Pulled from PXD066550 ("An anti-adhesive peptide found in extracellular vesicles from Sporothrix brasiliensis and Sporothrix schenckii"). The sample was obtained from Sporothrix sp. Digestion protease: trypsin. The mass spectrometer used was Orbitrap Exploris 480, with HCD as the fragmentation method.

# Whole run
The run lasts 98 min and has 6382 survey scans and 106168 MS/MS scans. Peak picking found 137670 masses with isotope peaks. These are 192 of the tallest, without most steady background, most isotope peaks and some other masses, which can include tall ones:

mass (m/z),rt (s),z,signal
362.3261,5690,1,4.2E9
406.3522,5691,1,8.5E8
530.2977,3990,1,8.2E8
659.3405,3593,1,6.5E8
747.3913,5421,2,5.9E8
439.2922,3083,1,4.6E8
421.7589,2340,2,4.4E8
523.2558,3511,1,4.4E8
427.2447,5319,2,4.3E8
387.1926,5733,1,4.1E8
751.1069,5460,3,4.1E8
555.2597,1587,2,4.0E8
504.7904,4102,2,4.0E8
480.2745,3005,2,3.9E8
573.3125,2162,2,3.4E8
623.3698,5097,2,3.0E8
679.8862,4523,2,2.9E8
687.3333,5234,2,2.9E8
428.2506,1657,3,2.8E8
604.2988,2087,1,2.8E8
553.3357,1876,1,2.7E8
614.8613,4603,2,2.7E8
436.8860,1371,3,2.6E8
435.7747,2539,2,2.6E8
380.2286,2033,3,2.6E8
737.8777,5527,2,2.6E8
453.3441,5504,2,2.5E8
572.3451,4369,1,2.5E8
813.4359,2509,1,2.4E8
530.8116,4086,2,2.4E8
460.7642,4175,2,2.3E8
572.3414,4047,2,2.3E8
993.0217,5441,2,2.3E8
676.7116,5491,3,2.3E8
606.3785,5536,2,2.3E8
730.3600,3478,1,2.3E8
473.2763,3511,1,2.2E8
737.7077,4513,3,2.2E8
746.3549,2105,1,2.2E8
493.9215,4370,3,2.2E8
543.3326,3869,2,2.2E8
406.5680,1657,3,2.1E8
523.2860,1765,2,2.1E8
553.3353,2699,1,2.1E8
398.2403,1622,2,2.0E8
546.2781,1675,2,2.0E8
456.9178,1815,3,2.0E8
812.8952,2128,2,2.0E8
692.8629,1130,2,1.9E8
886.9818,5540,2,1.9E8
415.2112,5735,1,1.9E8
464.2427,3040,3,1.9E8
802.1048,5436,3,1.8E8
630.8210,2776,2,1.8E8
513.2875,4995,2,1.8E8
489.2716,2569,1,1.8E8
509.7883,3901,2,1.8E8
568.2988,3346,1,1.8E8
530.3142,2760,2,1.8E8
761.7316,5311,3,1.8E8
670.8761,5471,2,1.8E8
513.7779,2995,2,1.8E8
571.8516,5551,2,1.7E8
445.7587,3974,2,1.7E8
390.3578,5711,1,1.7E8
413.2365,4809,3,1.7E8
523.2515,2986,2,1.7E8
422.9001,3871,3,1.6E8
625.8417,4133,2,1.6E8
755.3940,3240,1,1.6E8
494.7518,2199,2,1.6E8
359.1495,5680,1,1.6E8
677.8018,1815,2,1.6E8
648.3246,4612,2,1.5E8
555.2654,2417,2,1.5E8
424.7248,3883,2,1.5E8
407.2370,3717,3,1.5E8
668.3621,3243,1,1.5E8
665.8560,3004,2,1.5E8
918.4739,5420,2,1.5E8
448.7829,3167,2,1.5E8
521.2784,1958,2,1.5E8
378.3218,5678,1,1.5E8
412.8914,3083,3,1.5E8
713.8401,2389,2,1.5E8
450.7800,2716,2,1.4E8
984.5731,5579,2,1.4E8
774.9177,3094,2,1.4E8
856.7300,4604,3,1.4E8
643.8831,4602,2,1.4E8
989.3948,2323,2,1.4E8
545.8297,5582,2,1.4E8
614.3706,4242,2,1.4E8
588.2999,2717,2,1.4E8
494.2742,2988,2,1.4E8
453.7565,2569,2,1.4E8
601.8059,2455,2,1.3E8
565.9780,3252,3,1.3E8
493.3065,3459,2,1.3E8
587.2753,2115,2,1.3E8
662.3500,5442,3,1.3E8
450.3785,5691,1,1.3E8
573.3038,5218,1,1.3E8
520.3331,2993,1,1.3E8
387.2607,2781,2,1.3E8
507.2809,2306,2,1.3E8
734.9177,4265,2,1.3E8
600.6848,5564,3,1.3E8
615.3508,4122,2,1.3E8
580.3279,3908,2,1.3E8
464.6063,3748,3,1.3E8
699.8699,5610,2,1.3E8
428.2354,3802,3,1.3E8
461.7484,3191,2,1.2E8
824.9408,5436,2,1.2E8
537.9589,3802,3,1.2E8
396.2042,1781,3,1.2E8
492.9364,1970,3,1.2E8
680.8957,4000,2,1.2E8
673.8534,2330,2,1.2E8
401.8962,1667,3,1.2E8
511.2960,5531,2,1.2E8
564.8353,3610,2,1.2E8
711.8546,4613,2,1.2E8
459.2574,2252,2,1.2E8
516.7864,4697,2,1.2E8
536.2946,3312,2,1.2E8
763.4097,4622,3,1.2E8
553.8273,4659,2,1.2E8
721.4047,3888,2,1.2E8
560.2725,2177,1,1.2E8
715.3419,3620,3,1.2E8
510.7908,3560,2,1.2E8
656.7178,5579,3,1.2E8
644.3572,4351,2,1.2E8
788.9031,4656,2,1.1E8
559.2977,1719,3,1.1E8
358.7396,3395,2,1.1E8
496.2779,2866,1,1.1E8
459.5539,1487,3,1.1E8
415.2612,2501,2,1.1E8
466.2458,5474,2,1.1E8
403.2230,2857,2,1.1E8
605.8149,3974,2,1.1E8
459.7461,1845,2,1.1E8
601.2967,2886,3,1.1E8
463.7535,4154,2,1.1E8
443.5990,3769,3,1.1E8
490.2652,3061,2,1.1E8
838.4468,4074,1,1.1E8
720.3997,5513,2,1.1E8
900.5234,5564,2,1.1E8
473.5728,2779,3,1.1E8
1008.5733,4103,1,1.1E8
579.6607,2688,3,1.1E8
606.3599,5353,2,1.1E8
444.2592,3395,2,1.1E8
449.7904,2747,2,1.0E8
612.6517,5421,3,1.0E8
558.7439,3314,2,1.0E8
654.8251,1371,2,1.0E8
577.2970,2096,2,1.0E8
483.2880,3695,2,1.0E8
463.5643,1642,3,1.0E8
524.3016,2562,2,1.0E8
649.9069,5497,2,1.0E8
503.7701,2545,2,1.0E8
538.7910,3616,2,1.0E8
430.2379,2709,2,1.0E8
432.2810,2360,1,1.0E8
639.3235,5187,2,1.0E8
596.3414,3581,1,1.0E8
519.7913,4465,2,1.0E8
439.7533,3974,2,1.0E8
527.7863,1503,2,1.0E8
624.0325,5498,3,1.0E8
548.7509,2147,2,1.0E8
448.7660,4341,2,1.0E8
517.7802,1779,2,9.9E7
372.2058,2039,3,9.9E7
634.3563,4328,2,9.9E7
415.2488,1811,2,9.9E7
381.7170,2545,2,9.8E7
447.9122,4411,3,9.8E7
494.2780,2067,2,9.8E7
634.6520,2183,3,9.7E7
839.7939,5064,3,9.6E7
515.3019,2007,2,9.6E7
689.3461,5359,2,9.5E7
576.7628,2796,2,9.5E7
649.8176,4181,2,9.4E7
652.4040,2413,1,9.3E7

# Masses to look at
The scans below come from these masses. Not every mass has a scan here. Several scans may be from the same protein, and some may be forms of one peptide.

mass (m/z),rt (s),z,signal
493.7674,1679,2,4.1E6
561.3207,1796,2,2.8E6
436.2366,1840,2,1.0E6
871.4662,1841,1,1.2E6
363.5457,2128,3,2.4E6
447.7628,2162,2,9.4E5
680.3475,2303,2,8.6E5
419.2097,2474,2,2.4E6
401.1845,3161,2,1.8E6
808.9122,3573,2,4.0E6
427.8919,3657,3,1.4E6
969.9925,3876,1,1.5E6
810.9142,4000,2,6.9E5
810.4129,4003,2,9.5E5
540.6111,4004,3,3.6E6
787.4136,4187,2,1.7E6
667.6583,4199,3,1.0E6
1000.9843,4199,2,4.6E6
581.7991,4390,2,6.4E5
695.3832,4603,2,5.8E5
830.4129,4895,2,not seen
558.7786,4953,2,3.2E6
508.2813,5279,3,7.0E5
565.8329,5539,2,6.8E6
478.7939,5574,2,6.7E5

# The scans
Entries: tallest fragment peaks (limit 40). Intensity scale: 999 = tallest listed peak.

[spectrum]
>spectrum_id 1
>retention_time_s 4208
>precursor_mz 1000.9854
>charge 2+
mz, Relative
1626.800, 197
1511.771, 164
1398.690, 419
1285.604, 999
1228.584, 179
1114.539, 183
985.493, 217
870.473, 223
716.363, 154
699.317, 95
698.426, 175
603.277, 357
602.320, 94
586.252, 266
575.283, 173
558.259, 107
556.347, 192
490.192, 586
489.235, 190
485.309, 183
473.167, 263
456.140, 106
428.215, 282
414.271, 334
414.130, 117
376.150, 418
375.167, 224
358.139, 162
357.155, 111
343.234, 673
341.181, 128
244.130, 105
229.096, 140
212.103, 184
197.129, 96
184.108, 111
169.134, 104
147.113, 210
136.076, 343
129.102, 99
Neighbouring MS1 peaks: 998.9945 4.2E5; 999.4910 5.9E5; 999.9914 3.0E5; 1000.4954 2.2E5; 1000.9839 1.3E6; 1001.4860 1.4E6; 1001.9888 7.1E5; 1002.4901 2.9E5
Annotation: {"147.113": "y1 +K", "343.234": "y3 +PV", "414.271": "y4 +A", "485.309": "y5 +A", "556.347": "y6 +A", "698.426": "y8 +AA", "870.473": "y10 +GD", "985.493": "y11 +D", "1114.539": "y12 +E", "1228.584": "y13 +N", "1285.604": "y14 +G", "1398.690": "y15 +L", "1511.771": "y16 +L", "1626.800": "y17 +D", "212.103": "b2 +NP", "375.167": "b3 +Y", "490.192": "b4 +D", "603.277": "b5 +L", "716.363": "b6 +L", "129.102": "y1-H2O", "357.155": "b3-H2O", "358.139": "b3-NH3", "473.167": "b4-NH3", "586.252": "b5-NH3", "184.108": "a2", "575.283": "a5", "169.134": "internal-PV-CO", "197.129": "internal-PV", "376.150": "internal-PYD", "489.235": "internal-PYDL", "602.320": "internal-PYDLL", "136.076": "immonium Y"}
Possible identities:
1) NPYDLLGNEDGDAAAAAPVK [99%]

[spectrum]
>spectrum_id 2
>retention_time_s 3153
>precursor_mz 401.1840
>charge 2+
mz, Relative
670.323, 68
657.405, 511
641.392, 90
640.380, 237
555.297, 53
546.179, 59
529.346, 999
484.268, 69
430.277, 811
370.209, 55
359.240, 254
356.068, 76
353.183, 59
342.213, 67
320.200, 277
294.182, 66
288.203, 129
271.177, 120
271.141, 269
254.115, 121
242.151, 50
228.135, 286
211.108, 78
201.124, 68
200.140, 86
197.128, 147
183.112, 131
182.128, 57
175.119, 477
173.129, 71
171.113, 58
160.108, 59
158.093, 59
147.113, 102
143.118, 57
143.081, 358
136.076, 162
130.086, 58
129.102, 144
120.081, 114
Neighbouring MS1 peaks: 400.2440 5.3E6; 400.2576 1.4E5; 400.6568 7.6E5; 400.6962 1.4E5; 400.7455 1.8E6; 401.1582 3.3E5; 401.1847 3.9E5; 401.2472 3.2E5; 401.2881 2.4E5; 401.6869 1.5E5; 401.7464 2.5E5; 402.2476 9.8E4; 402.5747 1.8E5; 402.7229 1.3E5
Annotation: {"147.113": "y1 +K", "294.182": "y2 +F", "555.297": "y5 +GFG", "670.323": "y6 +D", "129.102": "y1-H2O", "130.086": "y1-NH3", "120.081": "immonium F"}
Possible identities:
1) MDGFGFK [80%]

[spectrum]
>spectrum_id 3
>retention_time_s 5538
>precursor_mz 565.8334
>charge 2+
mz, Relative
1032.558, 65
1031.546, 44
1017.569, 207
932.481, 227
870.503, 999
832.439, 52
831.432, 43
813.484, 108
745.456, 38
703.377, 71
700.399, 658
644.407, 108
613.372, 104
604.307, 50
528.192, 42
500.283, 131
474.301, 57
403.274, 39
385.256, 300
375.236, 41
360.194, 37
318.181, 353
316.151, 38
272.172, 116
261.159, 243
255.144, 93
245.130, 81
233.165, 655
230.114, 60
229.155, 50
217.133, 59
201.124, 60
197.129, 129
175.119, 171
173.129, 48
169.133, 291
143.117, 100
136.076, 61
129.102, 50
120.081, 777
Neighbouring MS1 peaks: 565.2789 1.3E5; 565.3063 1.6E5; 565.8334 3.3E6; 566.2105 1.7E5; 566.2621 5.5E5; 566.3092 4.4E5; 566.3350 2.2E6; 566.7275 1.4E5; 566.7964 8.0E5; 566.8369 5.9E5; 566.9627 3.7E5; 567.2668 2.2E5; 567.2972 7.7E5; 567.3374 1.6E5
Annotation: {"175.119": "y1 +R", "272.172": "y2 +P", "385.256": "y3 +L", "500.283": "y4 +D", "613.372": "y5 +L", "700.399": "y6 +S", "813.484": "y7 +L", "870.503": "y8 +G", "1017.569": "y9 +F", "261.159": "b2 +LF", "318.181": "b3 +G", "255.144": "y2-NH3", "233.165": "a2", "173.129": "internal-LS-CO", "201.124": "internal-LS", "316.151": "internal-SLD", "120.081": "immonium F"}
Possible identities:
1) LFGLSLDLPR [99%]

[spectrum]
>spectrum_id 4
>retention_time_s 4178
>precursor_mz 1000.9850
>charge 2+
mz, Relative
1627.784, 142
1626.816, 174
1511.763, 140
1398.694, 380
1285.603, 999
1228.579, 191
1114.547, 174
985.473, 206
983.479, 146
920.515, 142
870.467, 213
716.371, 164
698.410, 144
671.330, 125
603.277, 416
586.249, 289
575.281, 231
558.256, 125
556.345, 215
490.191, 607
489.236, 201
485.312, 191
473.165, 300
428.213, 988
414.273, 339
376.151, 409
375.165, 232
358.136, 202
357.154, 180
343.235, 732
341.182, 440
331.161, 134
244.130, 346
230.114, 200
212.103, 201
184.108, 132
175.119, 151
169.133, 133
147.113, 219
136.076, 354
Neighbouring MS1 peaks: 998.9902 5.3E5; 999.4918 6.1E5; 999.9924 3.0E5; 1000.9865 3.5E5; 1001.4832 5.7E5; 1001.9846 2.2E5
Same precursor as scan 1. Shared peaks include scan 1's y8, y10, y12, y13, y14, y15, y16 and y17.
Annotation: {"147.113": "y1 +K", "343.235": "y3 +PV", "414.273": "y4 +A", "485.312": "y5 +A", "556.345": "y6 +A", "698.410": "y8 +AA", "870.467": "y10 +GD", "1114.547": "y12 +ED", "1228.579": "y13 +N", "1285.603": "y14 +G", "1398.694": "y15 +L", "1511.763": "y16 +L", "1626.816": "y17 +D", "212.103": "b2 +NP", "375.165": "b3 +Y", "490.191": "b4 +D", "603.277": "b5 +L", "716.371": "b6 +L", "357.154": "b3-H2O", "358.136": "b3-NH3", "473.165": "b4-NH3", "586.249": "b5-NH3", "184.108": "a2", "575.281": "a5", "376.151": "internal-PYD", "489.236": "internal-PYDL", "136.076": "immonium Y"}
Possible identities:
1) NPYDLLGNEDGDAAAAAPVK [99%]

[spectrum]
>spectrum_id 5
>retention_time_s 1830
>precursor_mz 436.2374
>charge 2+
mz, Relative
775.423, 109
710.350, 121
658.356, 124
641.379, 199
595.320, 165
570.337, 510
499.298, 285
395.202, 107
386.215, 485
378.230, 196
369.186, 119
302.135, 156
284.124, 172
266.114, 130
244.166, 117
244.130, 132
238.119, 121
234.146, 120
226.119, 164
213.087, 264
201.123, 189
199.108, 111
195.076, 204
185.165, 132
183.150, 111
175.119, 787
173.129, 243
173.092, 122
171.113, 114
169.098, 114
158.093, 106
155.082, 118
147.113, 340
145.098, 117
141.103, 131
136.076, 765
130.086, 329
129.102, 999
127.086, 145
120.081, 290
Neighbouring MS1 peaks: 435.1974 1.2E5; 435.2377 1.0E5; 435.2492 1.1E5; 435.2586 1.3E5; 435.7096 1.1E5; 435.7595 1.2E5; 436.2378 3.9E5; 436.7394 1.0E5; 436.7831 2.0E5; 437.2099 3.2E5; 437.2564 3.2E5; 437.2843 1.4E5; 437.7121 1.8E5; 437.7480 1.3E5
Annotation: {"175.119": "y1 +R", "386.215": "y3 +PN", "499.298": "y4 +L", "570.337": "y5 +A", "641.379": "y6 +A", "302.135": "b3 +[Acetyl]-STA", "158.093": "y1-NH3", "369.186": "y3-NH3", "213.087": "b2-H2O", "284.124": "b3-H2O", "226.119": "internal-TAA-H2O", "244.130": "internal-TAA"}
Possible identities:
1) [Acetyl]-STAALPNR [99%]

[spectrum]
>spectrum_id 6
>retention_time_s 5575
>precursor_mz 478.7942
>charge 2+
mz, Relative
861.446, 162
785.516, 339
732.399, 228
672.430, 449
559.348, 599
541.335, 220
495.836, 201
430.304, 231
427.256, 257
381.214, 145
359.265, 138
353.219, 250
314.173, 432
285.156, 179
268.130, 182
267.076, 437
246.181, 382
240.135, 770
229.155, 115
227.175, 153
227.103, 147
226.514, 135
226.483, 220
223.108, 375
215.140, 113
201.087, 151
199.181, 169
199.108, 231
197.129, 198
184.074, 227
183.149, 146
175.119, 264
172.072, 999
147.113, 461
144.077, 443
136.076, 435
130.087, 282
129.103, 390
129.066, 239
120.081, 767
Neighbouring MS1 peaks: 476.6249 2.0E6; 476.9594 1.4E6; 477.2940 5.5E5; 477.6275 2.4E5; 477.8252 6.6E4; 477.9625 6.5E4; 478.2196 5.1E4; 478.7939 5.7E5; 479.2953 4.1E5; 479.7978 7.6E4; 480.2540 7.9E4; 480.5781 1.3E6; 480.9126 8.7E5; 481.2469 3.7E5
Annotation: {"147.113": "y1 +K", "246.181": "y2 +V", "359.265": "y3 +L", "430.304": "y4 +A", "559.348": "y5 +E", "672.430": "y6 +L", "785.516": "y7 +L", "172.072": "b1 +[Carbamyl]-Q", "285.156": "b2 +L", "129.103": "y1-H2O", "130.087": "y1-NH3", "229.155": "y2-NH3", "541.335": "y5-H2O", "268.130": "b2-NH3", "381.214": "b3-NH3", "144.077": "a1", "199.181": "internal-LL-CO", "201.087": "internal-EA", "227.175": "internal-LL", "314.173": "internal-LEA", "427.256": "internal-LLEA"}
Possible identities:
1) [Carbamyl]-QLLEALVK [90%]

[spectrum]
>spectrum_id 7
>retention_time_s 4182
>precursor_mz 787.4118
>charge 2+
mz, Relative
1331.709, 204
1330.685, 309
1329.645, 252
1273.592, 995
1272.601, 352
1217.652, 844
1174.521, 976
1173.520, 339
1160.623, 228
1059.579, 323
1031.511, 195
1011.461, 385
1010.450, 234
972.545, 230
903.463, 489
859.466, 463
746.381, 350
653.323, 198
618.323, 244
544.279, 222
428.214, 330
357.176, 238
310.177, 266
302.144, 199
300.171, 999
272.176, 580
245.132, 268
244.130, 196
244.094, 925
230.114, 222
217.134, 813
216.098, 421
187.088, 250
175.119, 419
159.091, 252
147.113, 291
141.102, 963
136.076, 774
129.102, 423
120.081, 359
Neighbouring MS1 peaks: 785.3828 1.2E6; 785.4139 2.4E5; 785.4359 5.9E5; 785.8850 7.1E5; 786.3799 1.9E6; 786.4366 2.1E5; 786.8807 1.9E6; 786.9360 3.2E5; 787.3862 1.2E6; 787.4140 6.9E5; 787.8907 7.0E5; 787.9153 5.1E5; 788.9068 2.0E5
Annotation: {"175.119": "y1 +R", "618.323": "y5", "746.381": "y6 +Q", "859.466": "y7 +L", "972.545": "y8 +L", "1059.579": "y9 +S", "1160.623": "y10 +T", "1217.652": "y11 +G", "244.094": "b2 +NE", "357.176": "b3 +L", "216.098": "a2"}
Possible identities:
1) NELGTSLLQSDLQR [99%]

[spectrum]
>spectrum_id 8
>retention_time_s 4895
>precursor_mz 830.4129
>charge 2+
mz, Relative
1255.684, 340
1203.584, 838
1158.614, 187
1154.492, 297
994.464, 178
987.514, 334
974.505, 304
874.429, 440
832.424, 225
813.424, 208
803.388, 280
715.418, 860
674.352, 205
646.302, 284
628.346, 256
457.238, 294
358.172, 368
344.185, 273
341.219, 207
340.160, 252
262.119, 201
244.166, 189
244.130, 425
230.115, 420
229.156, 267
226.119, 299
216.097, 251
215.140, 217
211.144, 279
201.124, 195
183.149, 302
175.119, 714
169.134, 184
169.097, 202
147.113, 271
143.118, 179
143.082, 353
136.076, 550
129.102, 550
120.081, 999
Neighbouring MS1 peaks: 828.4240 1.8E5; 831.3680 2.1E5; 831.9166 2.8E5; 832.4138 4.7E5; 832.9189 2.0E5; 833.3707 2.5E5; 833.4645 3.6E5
Annotation: {"175.119": "y1 +R", "674.352": "y5", "803.388": "y6 +E", "874.429": "y7 +A", "987.514": "y8 +L", "1203.584": "y10 +SE", "143.082": "b1 +[Carbamyl]-V", "244.130": "b2 +T", "358.172": "b3 +N", "457.238": "b4 +V", "226.119": "b2-H2O", "340.160": "b3-H2O"}
Possible identities:
1) [Carbamyl]-VTNVSELAEEQELR [90%]

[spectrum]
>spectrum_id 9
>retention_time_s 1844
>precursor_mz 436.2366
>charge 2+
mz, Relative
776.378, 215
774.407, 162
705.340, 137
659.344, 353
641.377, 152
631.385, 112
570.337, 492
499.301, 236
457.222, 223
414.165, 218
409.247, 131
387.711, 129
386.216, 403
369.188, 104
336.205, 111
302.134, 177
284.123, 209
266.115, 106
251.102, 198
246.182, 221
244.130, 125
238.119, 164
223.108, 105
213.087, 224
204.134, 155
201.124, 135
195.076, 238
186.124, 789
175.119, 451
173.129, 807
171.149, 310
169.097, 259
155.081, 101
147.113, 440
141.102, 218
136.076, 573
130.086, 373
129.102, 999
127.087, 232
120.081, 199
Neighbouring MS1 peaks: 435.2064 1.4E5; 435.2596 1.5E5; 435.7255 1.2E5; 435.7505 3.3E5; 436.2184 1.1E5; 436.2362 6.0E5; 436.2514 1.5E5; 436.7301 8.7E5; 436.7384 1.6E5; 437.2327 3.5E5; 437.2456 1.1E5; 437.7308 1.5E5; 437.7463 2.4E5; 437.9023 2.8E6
Same precursor as scan 5 and at about the same time. Shared peaks include that scan's b3, y1, y3, y4, y5 and y6.
Annotation: {"175.119": "y1 +R", "386.216": "y3 +PN", "499.301": "y4 +L", "570.337": "y5 +A", "641.377": "y6 +A", "302.134": "b3 +[Acetyl]-STA", "369.188": "y3-NH3", "213.087": "b2-H2O", "284.123": "b3-H2O", "244.130": "internal-TAA"}
Possible identities:
1) [Acetyl]-STAALPNR [99%]

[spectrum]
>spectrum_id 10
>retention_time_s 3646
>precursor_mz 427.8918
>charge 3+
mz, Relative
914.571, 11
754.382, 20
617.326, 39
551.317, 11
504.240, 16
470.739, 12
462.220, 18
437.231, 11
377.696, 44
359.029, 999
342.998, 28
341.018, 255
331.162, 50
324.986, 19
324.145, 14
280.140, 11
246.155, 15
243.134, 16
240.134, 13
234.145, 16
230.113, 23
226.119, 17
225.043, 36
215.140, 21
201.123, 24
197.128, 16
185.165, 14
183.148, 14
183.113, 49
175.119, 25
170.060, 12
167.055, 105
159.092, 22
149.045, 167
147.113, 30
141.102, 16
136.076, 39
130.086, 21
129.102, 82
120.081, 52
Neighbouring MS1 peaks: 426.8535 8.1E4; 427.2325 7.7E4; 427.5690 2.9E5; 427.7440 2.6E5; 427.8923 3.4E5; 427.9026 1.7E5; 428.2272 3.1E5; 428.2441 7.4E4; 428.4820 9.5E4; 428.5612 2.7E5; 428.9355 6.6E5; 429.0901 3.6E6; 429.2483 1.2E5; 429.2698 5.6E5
Annotation: {"175.119": "y1 +R", "246.155": "y2 +A", "504.240": "y4 +EE", "617.326": "y5 +L", "754.382": "y6 +H", "377.696": "y6^2+", "470.739": "y7^2+ +W", "462.220": "y7-NH3^2+", "201.123": "a2", "159.092": "immonium W"}
Possible identities:
1) EVLWHLEEAR [90%]

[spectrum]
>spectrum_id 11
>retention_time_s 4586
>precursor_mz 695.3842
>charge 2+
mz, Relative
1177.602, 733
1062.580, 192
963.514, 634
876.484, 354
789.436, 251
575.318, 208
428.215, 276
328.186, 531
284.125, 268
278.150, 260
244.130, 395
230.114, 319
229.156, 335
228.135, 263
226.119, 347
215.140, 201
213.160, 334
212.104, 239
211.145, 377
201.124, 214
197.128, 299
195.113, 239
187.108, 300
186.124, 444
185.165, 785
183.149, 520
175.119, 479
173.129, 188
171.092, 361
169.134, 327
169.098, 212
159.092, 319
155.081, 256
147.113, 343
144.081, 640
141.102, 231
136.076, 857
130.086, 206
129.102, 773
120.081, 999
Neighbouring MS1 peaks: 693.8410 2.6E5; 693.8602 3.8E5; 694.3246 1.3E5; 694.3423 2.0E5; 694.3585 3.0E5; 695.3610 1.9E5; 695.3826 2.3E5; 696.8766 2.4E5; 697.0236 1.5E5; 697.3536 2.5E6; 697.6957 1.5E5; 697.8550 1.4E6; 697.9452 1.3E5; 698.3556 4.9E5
Annotation: {"175.119": "y1 +R", "575.318": "y5", "789.436": "y7 +TI", "876.484": "y8 +S", "963.514": "y9 +S", "1062.580": "y10 +V", "1177.602": "y11 +D", "213.160": "b2 +VI", "328.186": "b3 +D", "185.165": "a2"}
Possible identities:
1) VIDVSSTIAESIR [99%]

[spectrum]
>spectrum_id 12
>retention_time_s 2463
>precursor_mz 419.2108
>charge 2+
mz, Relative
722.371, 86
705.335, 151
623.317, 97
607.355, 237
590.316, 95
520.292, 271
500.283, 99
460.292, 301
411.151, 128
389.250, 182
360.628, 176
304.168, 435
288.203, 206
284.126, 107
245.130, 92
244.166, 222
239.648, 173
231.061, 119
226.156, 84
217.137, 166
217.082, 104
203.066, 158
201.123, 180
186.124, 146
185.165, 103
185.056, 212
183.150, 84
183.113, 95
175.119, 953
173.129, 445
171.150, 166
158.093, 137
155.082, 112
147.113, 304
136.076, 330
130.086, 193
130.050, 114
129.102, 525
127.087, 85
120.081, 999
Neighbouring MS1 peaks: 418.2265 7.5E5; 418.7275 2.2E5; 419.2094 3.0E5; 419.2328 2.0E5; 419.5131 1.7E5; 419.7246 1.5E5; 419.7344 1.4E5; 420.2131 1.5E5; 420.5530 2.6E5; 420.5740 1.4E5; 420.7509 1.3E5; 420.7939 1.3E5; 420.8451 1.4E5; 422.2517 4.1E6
Annotation: {"175.119": "y1 +R", "288.203": "y2 +L", "389.250": "y3 +T", "460.292": "y4 +A", "607.355": "y5 +F", "231.061": "b2 +DD", "158.093": "y1-NH3", "203.066": "a2", "120.081": "immonium F"}
Possible identities:
1) DDFATLR [99%]

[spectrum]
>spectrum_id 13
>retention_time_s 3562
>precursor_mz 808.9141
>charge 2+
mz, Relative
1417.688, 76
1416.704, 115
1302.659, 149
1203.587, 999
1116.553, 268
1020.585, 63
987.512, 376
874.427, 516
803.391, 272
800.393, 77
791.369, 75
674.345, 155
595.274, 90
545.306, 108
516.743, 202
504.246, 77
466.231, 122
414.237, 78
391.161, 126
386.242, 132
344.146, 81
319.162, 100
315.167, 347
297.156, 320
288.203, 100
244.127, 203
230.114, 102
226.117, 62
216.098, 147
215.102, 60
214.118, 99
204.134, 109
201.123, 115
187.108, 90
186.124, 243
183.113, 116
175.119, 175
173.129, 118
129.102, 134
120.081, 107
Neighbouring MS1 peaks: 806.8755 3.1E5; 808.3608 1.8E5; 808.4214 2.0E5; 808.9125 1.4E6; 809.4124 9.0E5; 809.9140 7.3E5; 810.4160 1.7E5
Relative to scan 8, this peptide measures about 43.00 Da lighter. Shared peaks include that scan's y1, y5, y6, y7, y8 and y10. Shifted by that mass: scan 8's b3 to 315.167, b4 to 414.237.
Annotation: {"175.119": "y1 +R", "288.203": "y2 +L", "545.306": "y4 +QE", "674.345": "y5 +E", "803.391": "y6 +E", "874.427": "y7 +A", "987.512": "y8 +L", "1116.553": "y9 +E", "1203.587": "y10 +S", "1302.659": "y11 +V", "1416.704": "y12 +N", "201.123": "b2 +VT", "315.167": "b3 +N", "414.237": "b4 +V", "183.113": "b2-H2O", "297.156": "b3-H2O", "173.129": "a2", "386.242": "a4", "800.393": "precursor-NH3^2+", "186.124": "internal-NV-CO", "187.108": "internal-VS", "214.118": "internal-NV", "216.098": "internal-TN"}
Possible identities:
1) VTNVSELAEEQELR [99%]

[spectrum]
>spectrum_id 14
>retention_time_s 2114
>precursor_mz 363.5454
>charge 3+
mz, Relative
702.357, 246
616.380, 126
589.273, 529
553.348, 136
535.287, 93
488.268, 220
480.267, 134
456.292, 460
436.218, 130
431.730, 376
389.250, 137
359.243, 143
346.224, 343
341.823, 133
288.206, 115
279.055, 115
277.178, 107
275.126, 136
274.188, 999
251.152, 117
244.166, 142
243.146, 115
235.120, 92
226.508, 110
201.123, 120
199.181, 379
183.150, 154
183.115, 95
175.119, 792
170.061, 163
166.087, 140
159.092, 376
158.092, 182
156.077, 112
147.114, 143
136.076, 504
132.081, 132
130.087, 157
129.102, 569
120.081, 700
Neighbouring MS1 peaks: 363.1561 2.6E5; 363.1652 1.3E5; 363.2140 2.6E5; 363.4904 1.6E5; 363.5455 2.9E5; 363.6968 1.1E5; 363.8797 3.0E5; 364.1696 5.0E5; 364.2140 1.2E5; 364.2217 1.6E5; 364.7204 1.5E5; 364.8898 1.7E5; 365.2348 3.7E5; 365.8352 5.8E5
Annotation: {"175.119": "y1 +R", "288.206": "y2 +L", "359.243": "y3 +A", "456.292": "y4 +P", "553.348": "y5 +P", "277.178": "y5^2+", "480.267": "y9^2+", "436.218": "b4", "535.287": "b5 +V", "158.092": "y1-NH3", "136.076": "immonium Y"}
Possible identities:
1) KGSYVPPALR isolated at M+1 [90%]

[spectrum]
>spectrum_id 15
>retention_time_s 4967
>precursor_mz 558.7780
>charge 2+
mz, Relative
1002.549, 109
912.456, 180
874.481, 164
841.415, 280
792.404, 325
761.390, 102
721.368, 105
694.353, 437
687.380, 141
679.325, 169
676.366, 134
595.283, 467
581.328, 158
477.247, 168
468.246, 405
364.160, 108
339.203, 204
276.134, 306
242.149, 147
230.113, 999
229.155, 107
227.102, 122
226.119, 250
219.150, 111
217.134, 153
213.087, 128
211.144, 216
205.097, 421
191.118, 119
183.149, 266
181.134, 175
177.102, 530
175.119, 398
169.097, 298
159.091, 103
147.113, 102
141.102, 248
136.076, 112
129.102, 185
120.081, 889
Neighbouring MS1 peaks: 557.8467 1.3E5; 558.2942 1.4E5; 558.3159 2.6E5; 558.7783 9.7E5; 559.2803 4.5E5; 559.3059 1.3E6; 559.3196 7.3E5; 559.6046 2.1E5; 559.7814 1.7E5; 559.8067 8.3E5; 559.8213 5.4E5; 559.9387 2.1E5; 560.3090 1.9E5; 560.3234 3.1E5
Annotation: {"175.119": "y1 +R", "595.283": "y5", "694.353": "y6 +V", "841.415": "y7 +F", "912.456": "y8 +A", "205.097": "b2 +GF", "276.134": "b3 +A", "177.102": "a2", "120.081": "immonium F"}
Possible identities:
1) GFAFVSFADR [99%]

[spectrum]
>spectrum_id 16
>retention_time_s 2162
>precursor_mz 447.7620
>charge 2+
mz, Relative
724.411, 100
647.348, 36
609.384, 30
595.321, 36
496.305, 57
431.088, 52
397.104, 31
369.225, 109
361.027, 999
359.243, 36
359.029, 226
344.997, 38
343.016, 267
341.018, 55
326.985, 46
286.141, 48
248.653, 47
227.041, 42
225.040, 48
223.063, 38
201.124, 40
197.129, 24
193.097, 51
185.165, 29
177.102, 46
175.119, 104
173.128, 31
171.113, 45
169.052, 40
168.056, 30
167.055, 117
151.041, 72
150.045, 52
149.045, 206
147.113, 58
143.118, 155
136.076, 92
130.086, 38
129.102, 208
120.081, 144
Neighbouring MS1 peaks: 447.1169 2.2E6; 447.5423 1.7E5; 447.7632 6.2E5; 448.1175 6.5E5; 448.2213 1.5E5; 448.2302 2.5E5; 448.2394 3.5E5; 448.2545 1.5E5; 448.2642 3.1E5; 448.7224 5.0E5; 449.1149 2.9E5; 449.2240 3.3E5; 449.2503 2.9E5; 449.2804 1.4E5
Annotation: {"175.119": "y1 +R", "359.243": "y3 +AL", "496.305": "y4 +H", "248.653": "y4^2+", "609.384": "y5 +L", "724.411": "y6 +D", "171.113": "b2 +AV", "286.141": "b3 +D", "143.118": "a2"}
Possible identities:
1) AVDLHALR [80%]

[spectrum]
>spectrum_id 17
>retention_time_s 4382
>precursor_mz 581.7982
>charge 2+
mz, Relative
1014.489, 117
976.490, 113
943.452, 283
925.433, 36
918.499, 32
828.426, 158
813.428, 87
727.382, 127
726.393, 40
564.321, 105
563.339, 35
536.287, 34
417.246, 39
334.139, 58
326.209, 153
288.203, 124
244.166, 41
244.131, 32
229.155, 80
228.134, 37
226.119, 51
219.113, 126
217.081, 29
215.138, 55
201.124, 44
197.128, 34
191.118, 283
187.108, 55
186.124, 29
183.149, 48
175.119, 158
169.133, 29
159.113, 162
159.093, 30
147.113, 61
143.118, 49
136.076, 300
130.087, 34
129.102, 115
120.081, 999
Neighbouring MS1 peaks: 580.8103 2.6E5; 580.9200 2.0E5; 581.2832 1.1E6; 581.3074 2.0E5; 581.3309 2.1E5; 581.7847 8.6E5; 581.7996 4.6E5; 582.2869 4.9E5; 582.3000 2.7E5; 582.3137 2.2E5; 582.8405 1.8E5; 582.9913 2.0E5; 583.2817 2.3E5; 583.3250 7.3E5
Annotation: {"175.119": "y1 +R", "726.393": "y5", "813.428": "y6 +S", "976.490": "y7 +Y", "187.108": "b2 +SV", "159.113": "a2", "120.081": "immonium F", "136.076": "immonium Y"}
Possible identities:
1) SVYSYFIQR [98%]

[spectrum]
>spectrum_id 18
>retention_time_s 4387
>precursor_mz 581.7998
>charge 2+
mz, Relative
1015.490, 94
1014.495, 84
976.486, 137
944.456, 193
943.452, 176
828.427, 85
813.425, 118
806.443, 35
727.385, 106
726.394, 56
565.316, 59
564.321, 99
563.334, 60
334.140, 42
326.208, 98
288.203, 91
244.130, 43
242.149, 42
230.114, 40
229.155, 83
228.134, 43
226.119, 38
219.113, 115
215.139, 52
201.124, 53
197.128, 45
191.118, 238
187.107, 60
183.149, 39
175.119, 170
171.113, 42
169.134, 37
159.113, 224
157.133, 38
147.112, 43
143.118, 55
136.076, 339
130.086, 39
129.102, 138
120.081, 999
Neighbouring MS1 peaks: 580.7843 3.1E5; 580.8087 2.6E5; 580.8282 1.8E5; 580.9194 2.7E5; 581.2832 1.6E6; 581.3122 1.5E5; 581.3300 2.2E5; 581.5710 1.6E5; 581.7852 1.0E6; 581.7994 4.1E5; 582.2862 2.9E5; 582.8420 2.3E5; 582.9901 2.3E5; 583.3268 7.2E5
Same precursor as scan 17 and at about the same time. Recurring here: scan 17's b2, y1, y5, y6 and y7.
Annotation: {"175.119": "y1 +R", "563.334": "y4 +FIQ", "726.394": "y5 +Y", "813.425": "y6 +S", "976.486": "y7 +Y", "187.107": "b2 +SV", "159.113": "a2", "242.149": "internal-IQ", "120.081": "immonium F", "136.076": "immonium Y"}
Possible identities:
1) SVYSYFIQR [98%]

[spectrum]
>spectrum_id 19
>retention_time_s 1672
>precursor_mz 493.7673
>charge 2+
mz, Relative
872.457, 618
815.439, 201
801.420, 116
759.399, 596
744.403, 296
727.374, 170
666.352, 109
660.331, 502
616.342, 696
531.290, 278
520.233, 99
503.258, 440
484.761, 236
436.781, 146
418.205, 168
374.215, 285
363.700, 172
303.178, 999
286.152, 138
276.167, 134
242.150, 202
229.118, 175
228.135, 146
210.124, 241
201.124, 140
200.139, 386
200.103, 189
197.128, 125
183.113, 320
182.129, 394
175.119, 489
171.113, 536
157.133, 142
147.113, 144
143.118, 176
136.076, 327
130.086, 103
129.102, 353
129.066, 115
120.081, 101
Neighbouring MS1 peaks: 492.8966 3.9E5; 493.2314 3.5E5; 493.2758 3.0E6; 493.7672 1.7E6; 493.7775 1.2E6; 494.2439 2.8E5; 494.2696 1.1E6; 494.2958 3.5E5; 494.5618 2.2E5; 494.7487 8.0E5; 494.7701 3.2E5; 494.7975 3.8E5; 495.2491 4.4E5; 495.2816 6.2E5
Annotation: {"175.119": "y1 +R", "303.178": "y2 +Q", "418.205": "y3 +D", "531.290": "y4 +I", "660.331": "y5 +E", "759.399": "y6 +V", "228.135": "b2 +QV", "286.152": "y2-NH3", "210.124": "b2-H2O", "666.352": "b6-H2O", "200.139": "a2", "484.761": "precursor-H2O^2+"}
Possible identities:
1) QVVEIDQR [99%]

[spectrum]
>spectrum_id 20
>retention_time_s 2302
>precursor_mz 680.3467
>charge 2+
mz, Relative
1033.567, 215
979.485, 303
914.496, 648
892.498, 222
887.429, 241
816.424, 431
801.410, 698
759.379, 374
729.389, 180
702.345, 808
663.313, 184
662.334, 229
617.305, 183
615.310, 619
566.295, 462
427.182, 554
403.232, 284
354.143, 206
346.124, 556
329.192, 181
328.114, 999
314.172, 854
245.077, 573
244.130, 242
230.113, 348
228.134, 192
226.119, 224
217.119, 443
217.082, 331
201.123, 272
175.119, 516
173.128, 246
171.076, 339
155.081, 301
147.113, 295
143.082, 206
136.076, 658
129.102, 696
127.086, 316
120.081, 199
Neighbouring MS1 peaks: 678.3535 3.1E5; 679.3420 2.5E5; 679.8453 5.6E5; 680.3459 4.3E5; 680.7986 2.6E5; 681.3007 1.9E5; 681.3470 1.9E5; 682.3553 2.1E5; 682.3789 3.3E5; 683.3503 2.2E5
Annotation: {"147.113": "y1 +K", "403.232": "y5", "615.310": "y7 +PD", "702.345": "y8 +S", "801.410": "y9 +V", "914.496": "y10 +I", "245.077": "b2 +DE", "346.124": "b3 +T", "129.102": "y1-H2O", "201.123": "y2-NH3", "328.114": "b3-H2O", "427.182": "b4-H2O", "217.082": "a2"}
Possible identities:
1) DETVIVSPDAGGAK isolated at M+1 [99%]

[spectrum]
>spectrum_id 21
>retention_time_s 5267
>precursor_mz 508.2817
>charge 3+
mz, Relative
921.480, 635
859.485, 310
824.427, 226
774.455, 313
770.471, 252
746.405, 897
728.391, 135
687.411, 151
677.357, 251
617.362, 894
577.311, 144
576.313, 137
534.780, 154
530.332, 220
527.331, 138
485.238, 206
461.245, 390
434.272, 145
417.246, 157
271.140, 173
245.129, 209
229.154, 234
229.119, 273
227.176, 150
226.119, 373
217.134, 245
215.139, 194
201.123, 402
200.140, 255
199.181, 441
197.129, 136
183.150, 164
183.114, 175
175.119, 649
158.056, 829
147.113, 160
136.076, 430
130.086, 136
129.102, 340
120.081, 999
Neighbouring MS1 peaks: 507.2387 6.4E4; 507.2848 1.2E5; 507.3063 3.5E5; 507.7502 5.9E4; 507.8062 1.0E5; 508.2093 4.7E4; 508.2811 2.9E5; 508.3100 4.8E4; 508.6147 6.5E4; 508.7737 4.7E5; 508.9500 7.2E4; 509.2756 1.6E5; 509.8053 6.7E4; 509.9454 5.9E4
Annotation: {"175.119": "y1 +R", "576.313": "y5", "677.357": "y6 +T", "824.427": "y7 +F", "921.480": "y8 +P", "461.245": "y8^2+", "534.780": "y9^2+ +F", "227.176": "b2 +IL", "199.181": "a2", "120.081": "immonium F"}
Possible identities:
1) ILDIFPFTSEGKR [99%]

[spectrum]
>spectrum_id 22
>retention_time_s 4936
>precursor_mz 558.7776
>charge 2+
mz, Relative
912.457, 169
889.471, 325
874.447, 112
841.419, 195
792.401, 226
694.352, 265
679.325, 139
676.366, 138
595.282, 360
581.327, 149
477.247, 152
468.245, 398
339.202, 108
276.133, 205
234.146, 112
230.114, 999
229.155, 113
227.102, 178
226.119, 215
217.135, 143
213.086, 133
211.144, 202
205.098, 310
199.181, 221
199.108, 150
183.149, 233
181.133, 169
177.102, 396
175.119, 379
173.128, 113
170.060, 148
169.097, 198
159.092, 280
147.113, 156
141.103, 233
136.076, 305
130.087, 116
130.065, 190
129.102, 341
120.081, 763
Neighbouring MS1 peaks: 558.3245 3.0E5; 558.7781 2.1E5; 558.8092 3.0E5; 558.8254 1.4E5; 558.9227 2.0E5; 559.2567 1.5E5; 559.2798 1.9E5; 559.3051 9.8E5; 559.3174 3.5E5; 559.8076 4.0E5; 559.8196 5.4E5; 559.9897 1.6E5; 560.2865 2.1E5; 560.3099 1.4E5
Same precursor as scan 15. Shared peaks include that scan's b2, b3, y1, y5, y6, y7 and y8.
Annotation: {"175.119": "y1 +R", "595.282": "y5", "694.352": "y6 +V", "841.419": "y7 +F", "912.457": "y8 +A", "205.098": "b2 +GF", "276.133": "b3 +A", "177.102": "a2", "120.081": "immonium F"}
Possible identities:
1) GFAFVSFADR [99%]

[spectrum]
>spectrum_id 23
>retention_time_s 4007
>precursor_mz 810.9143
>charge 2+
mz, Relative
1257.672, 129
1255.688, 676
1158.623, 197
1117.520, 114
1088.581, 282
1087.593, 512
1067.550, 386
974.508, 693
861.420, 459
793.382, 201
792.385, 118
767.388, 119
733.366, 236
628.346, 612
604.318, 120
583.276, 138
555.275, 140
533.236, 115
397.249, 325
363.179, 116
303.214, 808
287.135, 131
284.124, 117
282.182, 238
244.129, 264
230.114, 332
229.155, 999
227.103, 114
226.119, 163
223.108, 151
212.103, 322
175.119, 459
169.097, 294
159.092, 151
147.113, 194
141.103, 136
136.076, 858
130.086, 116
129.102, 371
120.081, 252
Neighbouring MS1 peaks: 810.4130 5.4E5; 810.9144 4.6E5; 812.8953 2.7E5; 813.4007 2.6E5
Annotation: {"175.119": "y1 +R", "303.214": "y2 +K", "604.318": "y4 +WD", "733.366": "y5 +E", "861.420": "y6 +Q", "974.508": "y7 +L", "1087.593": "y8 +L", "1158.623": "y9 +A", "1255.688": "y10 +P", "628.346": "y10^2+", "533.236": "b5", "223.108": "a2", "141.103": "internal-PA-CO", "169.097": "internal-PA", "212.103": "internal-NP", "244.129": "internal-DK", "282.182": "internal-PAL", "136.076": "immonium Y", "159.092": "immonium W"}
Possible identities:
1) YSNPALLQEWDKR isolated at M+1 [99%]

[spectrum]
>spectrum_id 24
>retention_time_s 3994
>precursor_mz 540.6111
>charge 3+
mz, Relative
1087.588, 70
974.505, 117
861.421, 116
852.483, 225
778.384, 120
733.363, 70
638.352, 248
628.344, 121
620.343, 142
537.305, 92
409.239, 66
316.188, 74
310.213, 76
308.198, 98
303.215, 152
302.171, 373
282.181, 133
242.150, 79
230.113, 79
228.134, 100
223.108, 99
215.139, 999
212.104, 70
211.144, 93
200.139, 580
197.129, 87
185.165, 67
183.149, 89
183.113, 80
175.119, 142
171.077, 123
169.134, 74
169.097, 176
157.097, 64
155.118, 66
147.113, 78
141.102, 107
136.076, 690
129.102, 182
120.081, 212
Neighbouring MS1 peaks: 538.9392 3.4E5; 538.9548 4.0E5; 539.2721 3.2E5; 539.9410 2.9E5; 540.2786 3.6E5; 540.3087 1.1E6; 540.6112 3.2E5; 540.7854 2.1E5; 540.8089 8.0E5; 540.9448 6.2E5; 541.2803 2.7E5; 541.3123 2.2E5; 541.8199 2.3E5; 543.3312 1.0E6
Annotation: {"175.119": "y1 +R", "303.215": "y2 +K", "733.363": "y5 +EWD", "861.421": "y6 +Q", "974.505": "y7 +L", "1087.588": "y8 +L", "628.344": "y10^2+ +PA", "223.108": "a2", "282.181": "internal-PAL", "136.076": "immonium Y"}
Possible identities:
1) YSNPALLQEWDKR [99%]

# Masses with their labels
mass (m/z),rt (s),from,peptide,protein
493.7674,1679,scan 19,QVVEIDQR,Hyaluronan/mRNA-binding protein domain-containing protein (A0ABP0BI24)
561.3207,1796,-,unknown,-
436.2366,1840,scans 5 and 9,[Acetyl]-STAALPNR,TIF35
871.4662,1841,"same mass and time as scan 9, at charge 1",[Acetyl]-STAALPNR,TIF35
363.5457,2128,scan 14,KGSYVPPALR isolated at M+1,TIF35
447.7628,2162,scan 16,AVDLHALR (uncertain),"YVC1, if the peptide is right"
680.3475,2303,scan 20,DETVIVSPDAGGAK isolated at M+1,PRS4
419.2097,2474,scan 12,DDFATLR,TIF35
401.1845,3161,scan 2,MDGFGFK (uncertain),"TIF35, if the peptide is right"
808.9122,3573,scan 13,VTNVSELAEEQELR,TIF35
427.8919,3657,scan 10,EVLWHLEEAR,mrpl22
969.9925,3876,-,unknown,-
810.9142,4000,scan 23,YSNPALLQEWDKR isolated at M+1,Glycosyltransferase 2 (A0ABP0AXU0)
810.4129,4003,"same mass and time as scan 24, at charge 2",YSNPALLQEWDKR,Glycosyltransferase 2 (A0ABP0AXU0)
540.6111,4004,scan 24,YSNPALLQEWDKR,Glycosyltransferase 2 (A0ABP0AXU0)
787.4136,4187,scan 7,NELGTSLLQSDLQR,mrpl22
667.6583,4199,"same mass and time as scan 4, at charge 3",NPYDLLGNEDGDAAAAAPVK,Hyaluronan/mRNA-binding protein domain-containing protein (A0ABP0BI24)
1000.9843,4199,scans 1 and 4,NPYDLLGNEDGDAAAAAPVK,Hyaluronan/mRNA-binding protein domain-containing protein (A0ABP0BI24)
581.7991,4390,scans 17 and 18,SVYSYFIQR,NEO1
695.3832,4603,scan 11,VIDVSSTIAESIR,PRS4
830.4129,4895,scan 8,[Carbamyl]-VTNVSELAEEQELR,TIF35
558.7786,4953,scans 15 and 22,GFAFVSFADR,TIF35
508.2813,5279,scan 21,ILDIFPFTSEGKR,NEO1
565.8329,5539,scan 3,LFGLSLDLPR,Glycosyltransferase 2 (A0ABP0AXU0)
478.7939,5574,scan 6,[Carbamyl]-QLLEALVK,YVC1

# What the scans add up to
- Scans 1, 4 and 19: 2 peptides of Hyaluronan/mRNA-binding protein domain-containing protein (SEUCBS140593_003833, A0ABP0BI24, Sporothrix eucalyptigena). These scans cover residues 28-47 and 239-246 of its 343 residues.
- Scans 3, 23 and 24: 2 peptides of Glycosyltransferase 2 (SEUCBS140593_001402, A0ABP0AXU0, Sporothrix eucalyptigena). These scans cover residues 485-507 of its 735 residues.
- Scans 5, 8, 9, 12, 13, 14, 15 and 22: 5 peptides of Eukaryotic translation initiation factor 3 subunit G (TIF35, A0ABP0AKL4, Sporothrix eucalyptigena). These scans cover residues 2-9, 192-201, 224-244 and 269-278 of its 307 residues. Scan 2 may belong here too.
- Scans 7 and 10: 2 peptides of 39S ribosomal protein L22, mitochondrial (mrpl22, A0ABP0DNS4, Sporothrix epigloea). These scans cover residues 145-158 and 245-254 of its 388 residues.
- Scans 11 and 20: 2 peptides of ribose-phosphate diphosphokinase (PRS4, A0ABP0B5S9, Sporothrix eucalyptigena). These scans cover residues 169-182 and 295-307 of its 324 residues.
- Scans 17, 18 and 21: 2 peptides of Phospholipid-transporting ATPase (NEO1, A0ABP0BVH9, Sporothrix eucalyptigena). These scans cover residues 657-665 and 846-858 of its 1375 residues.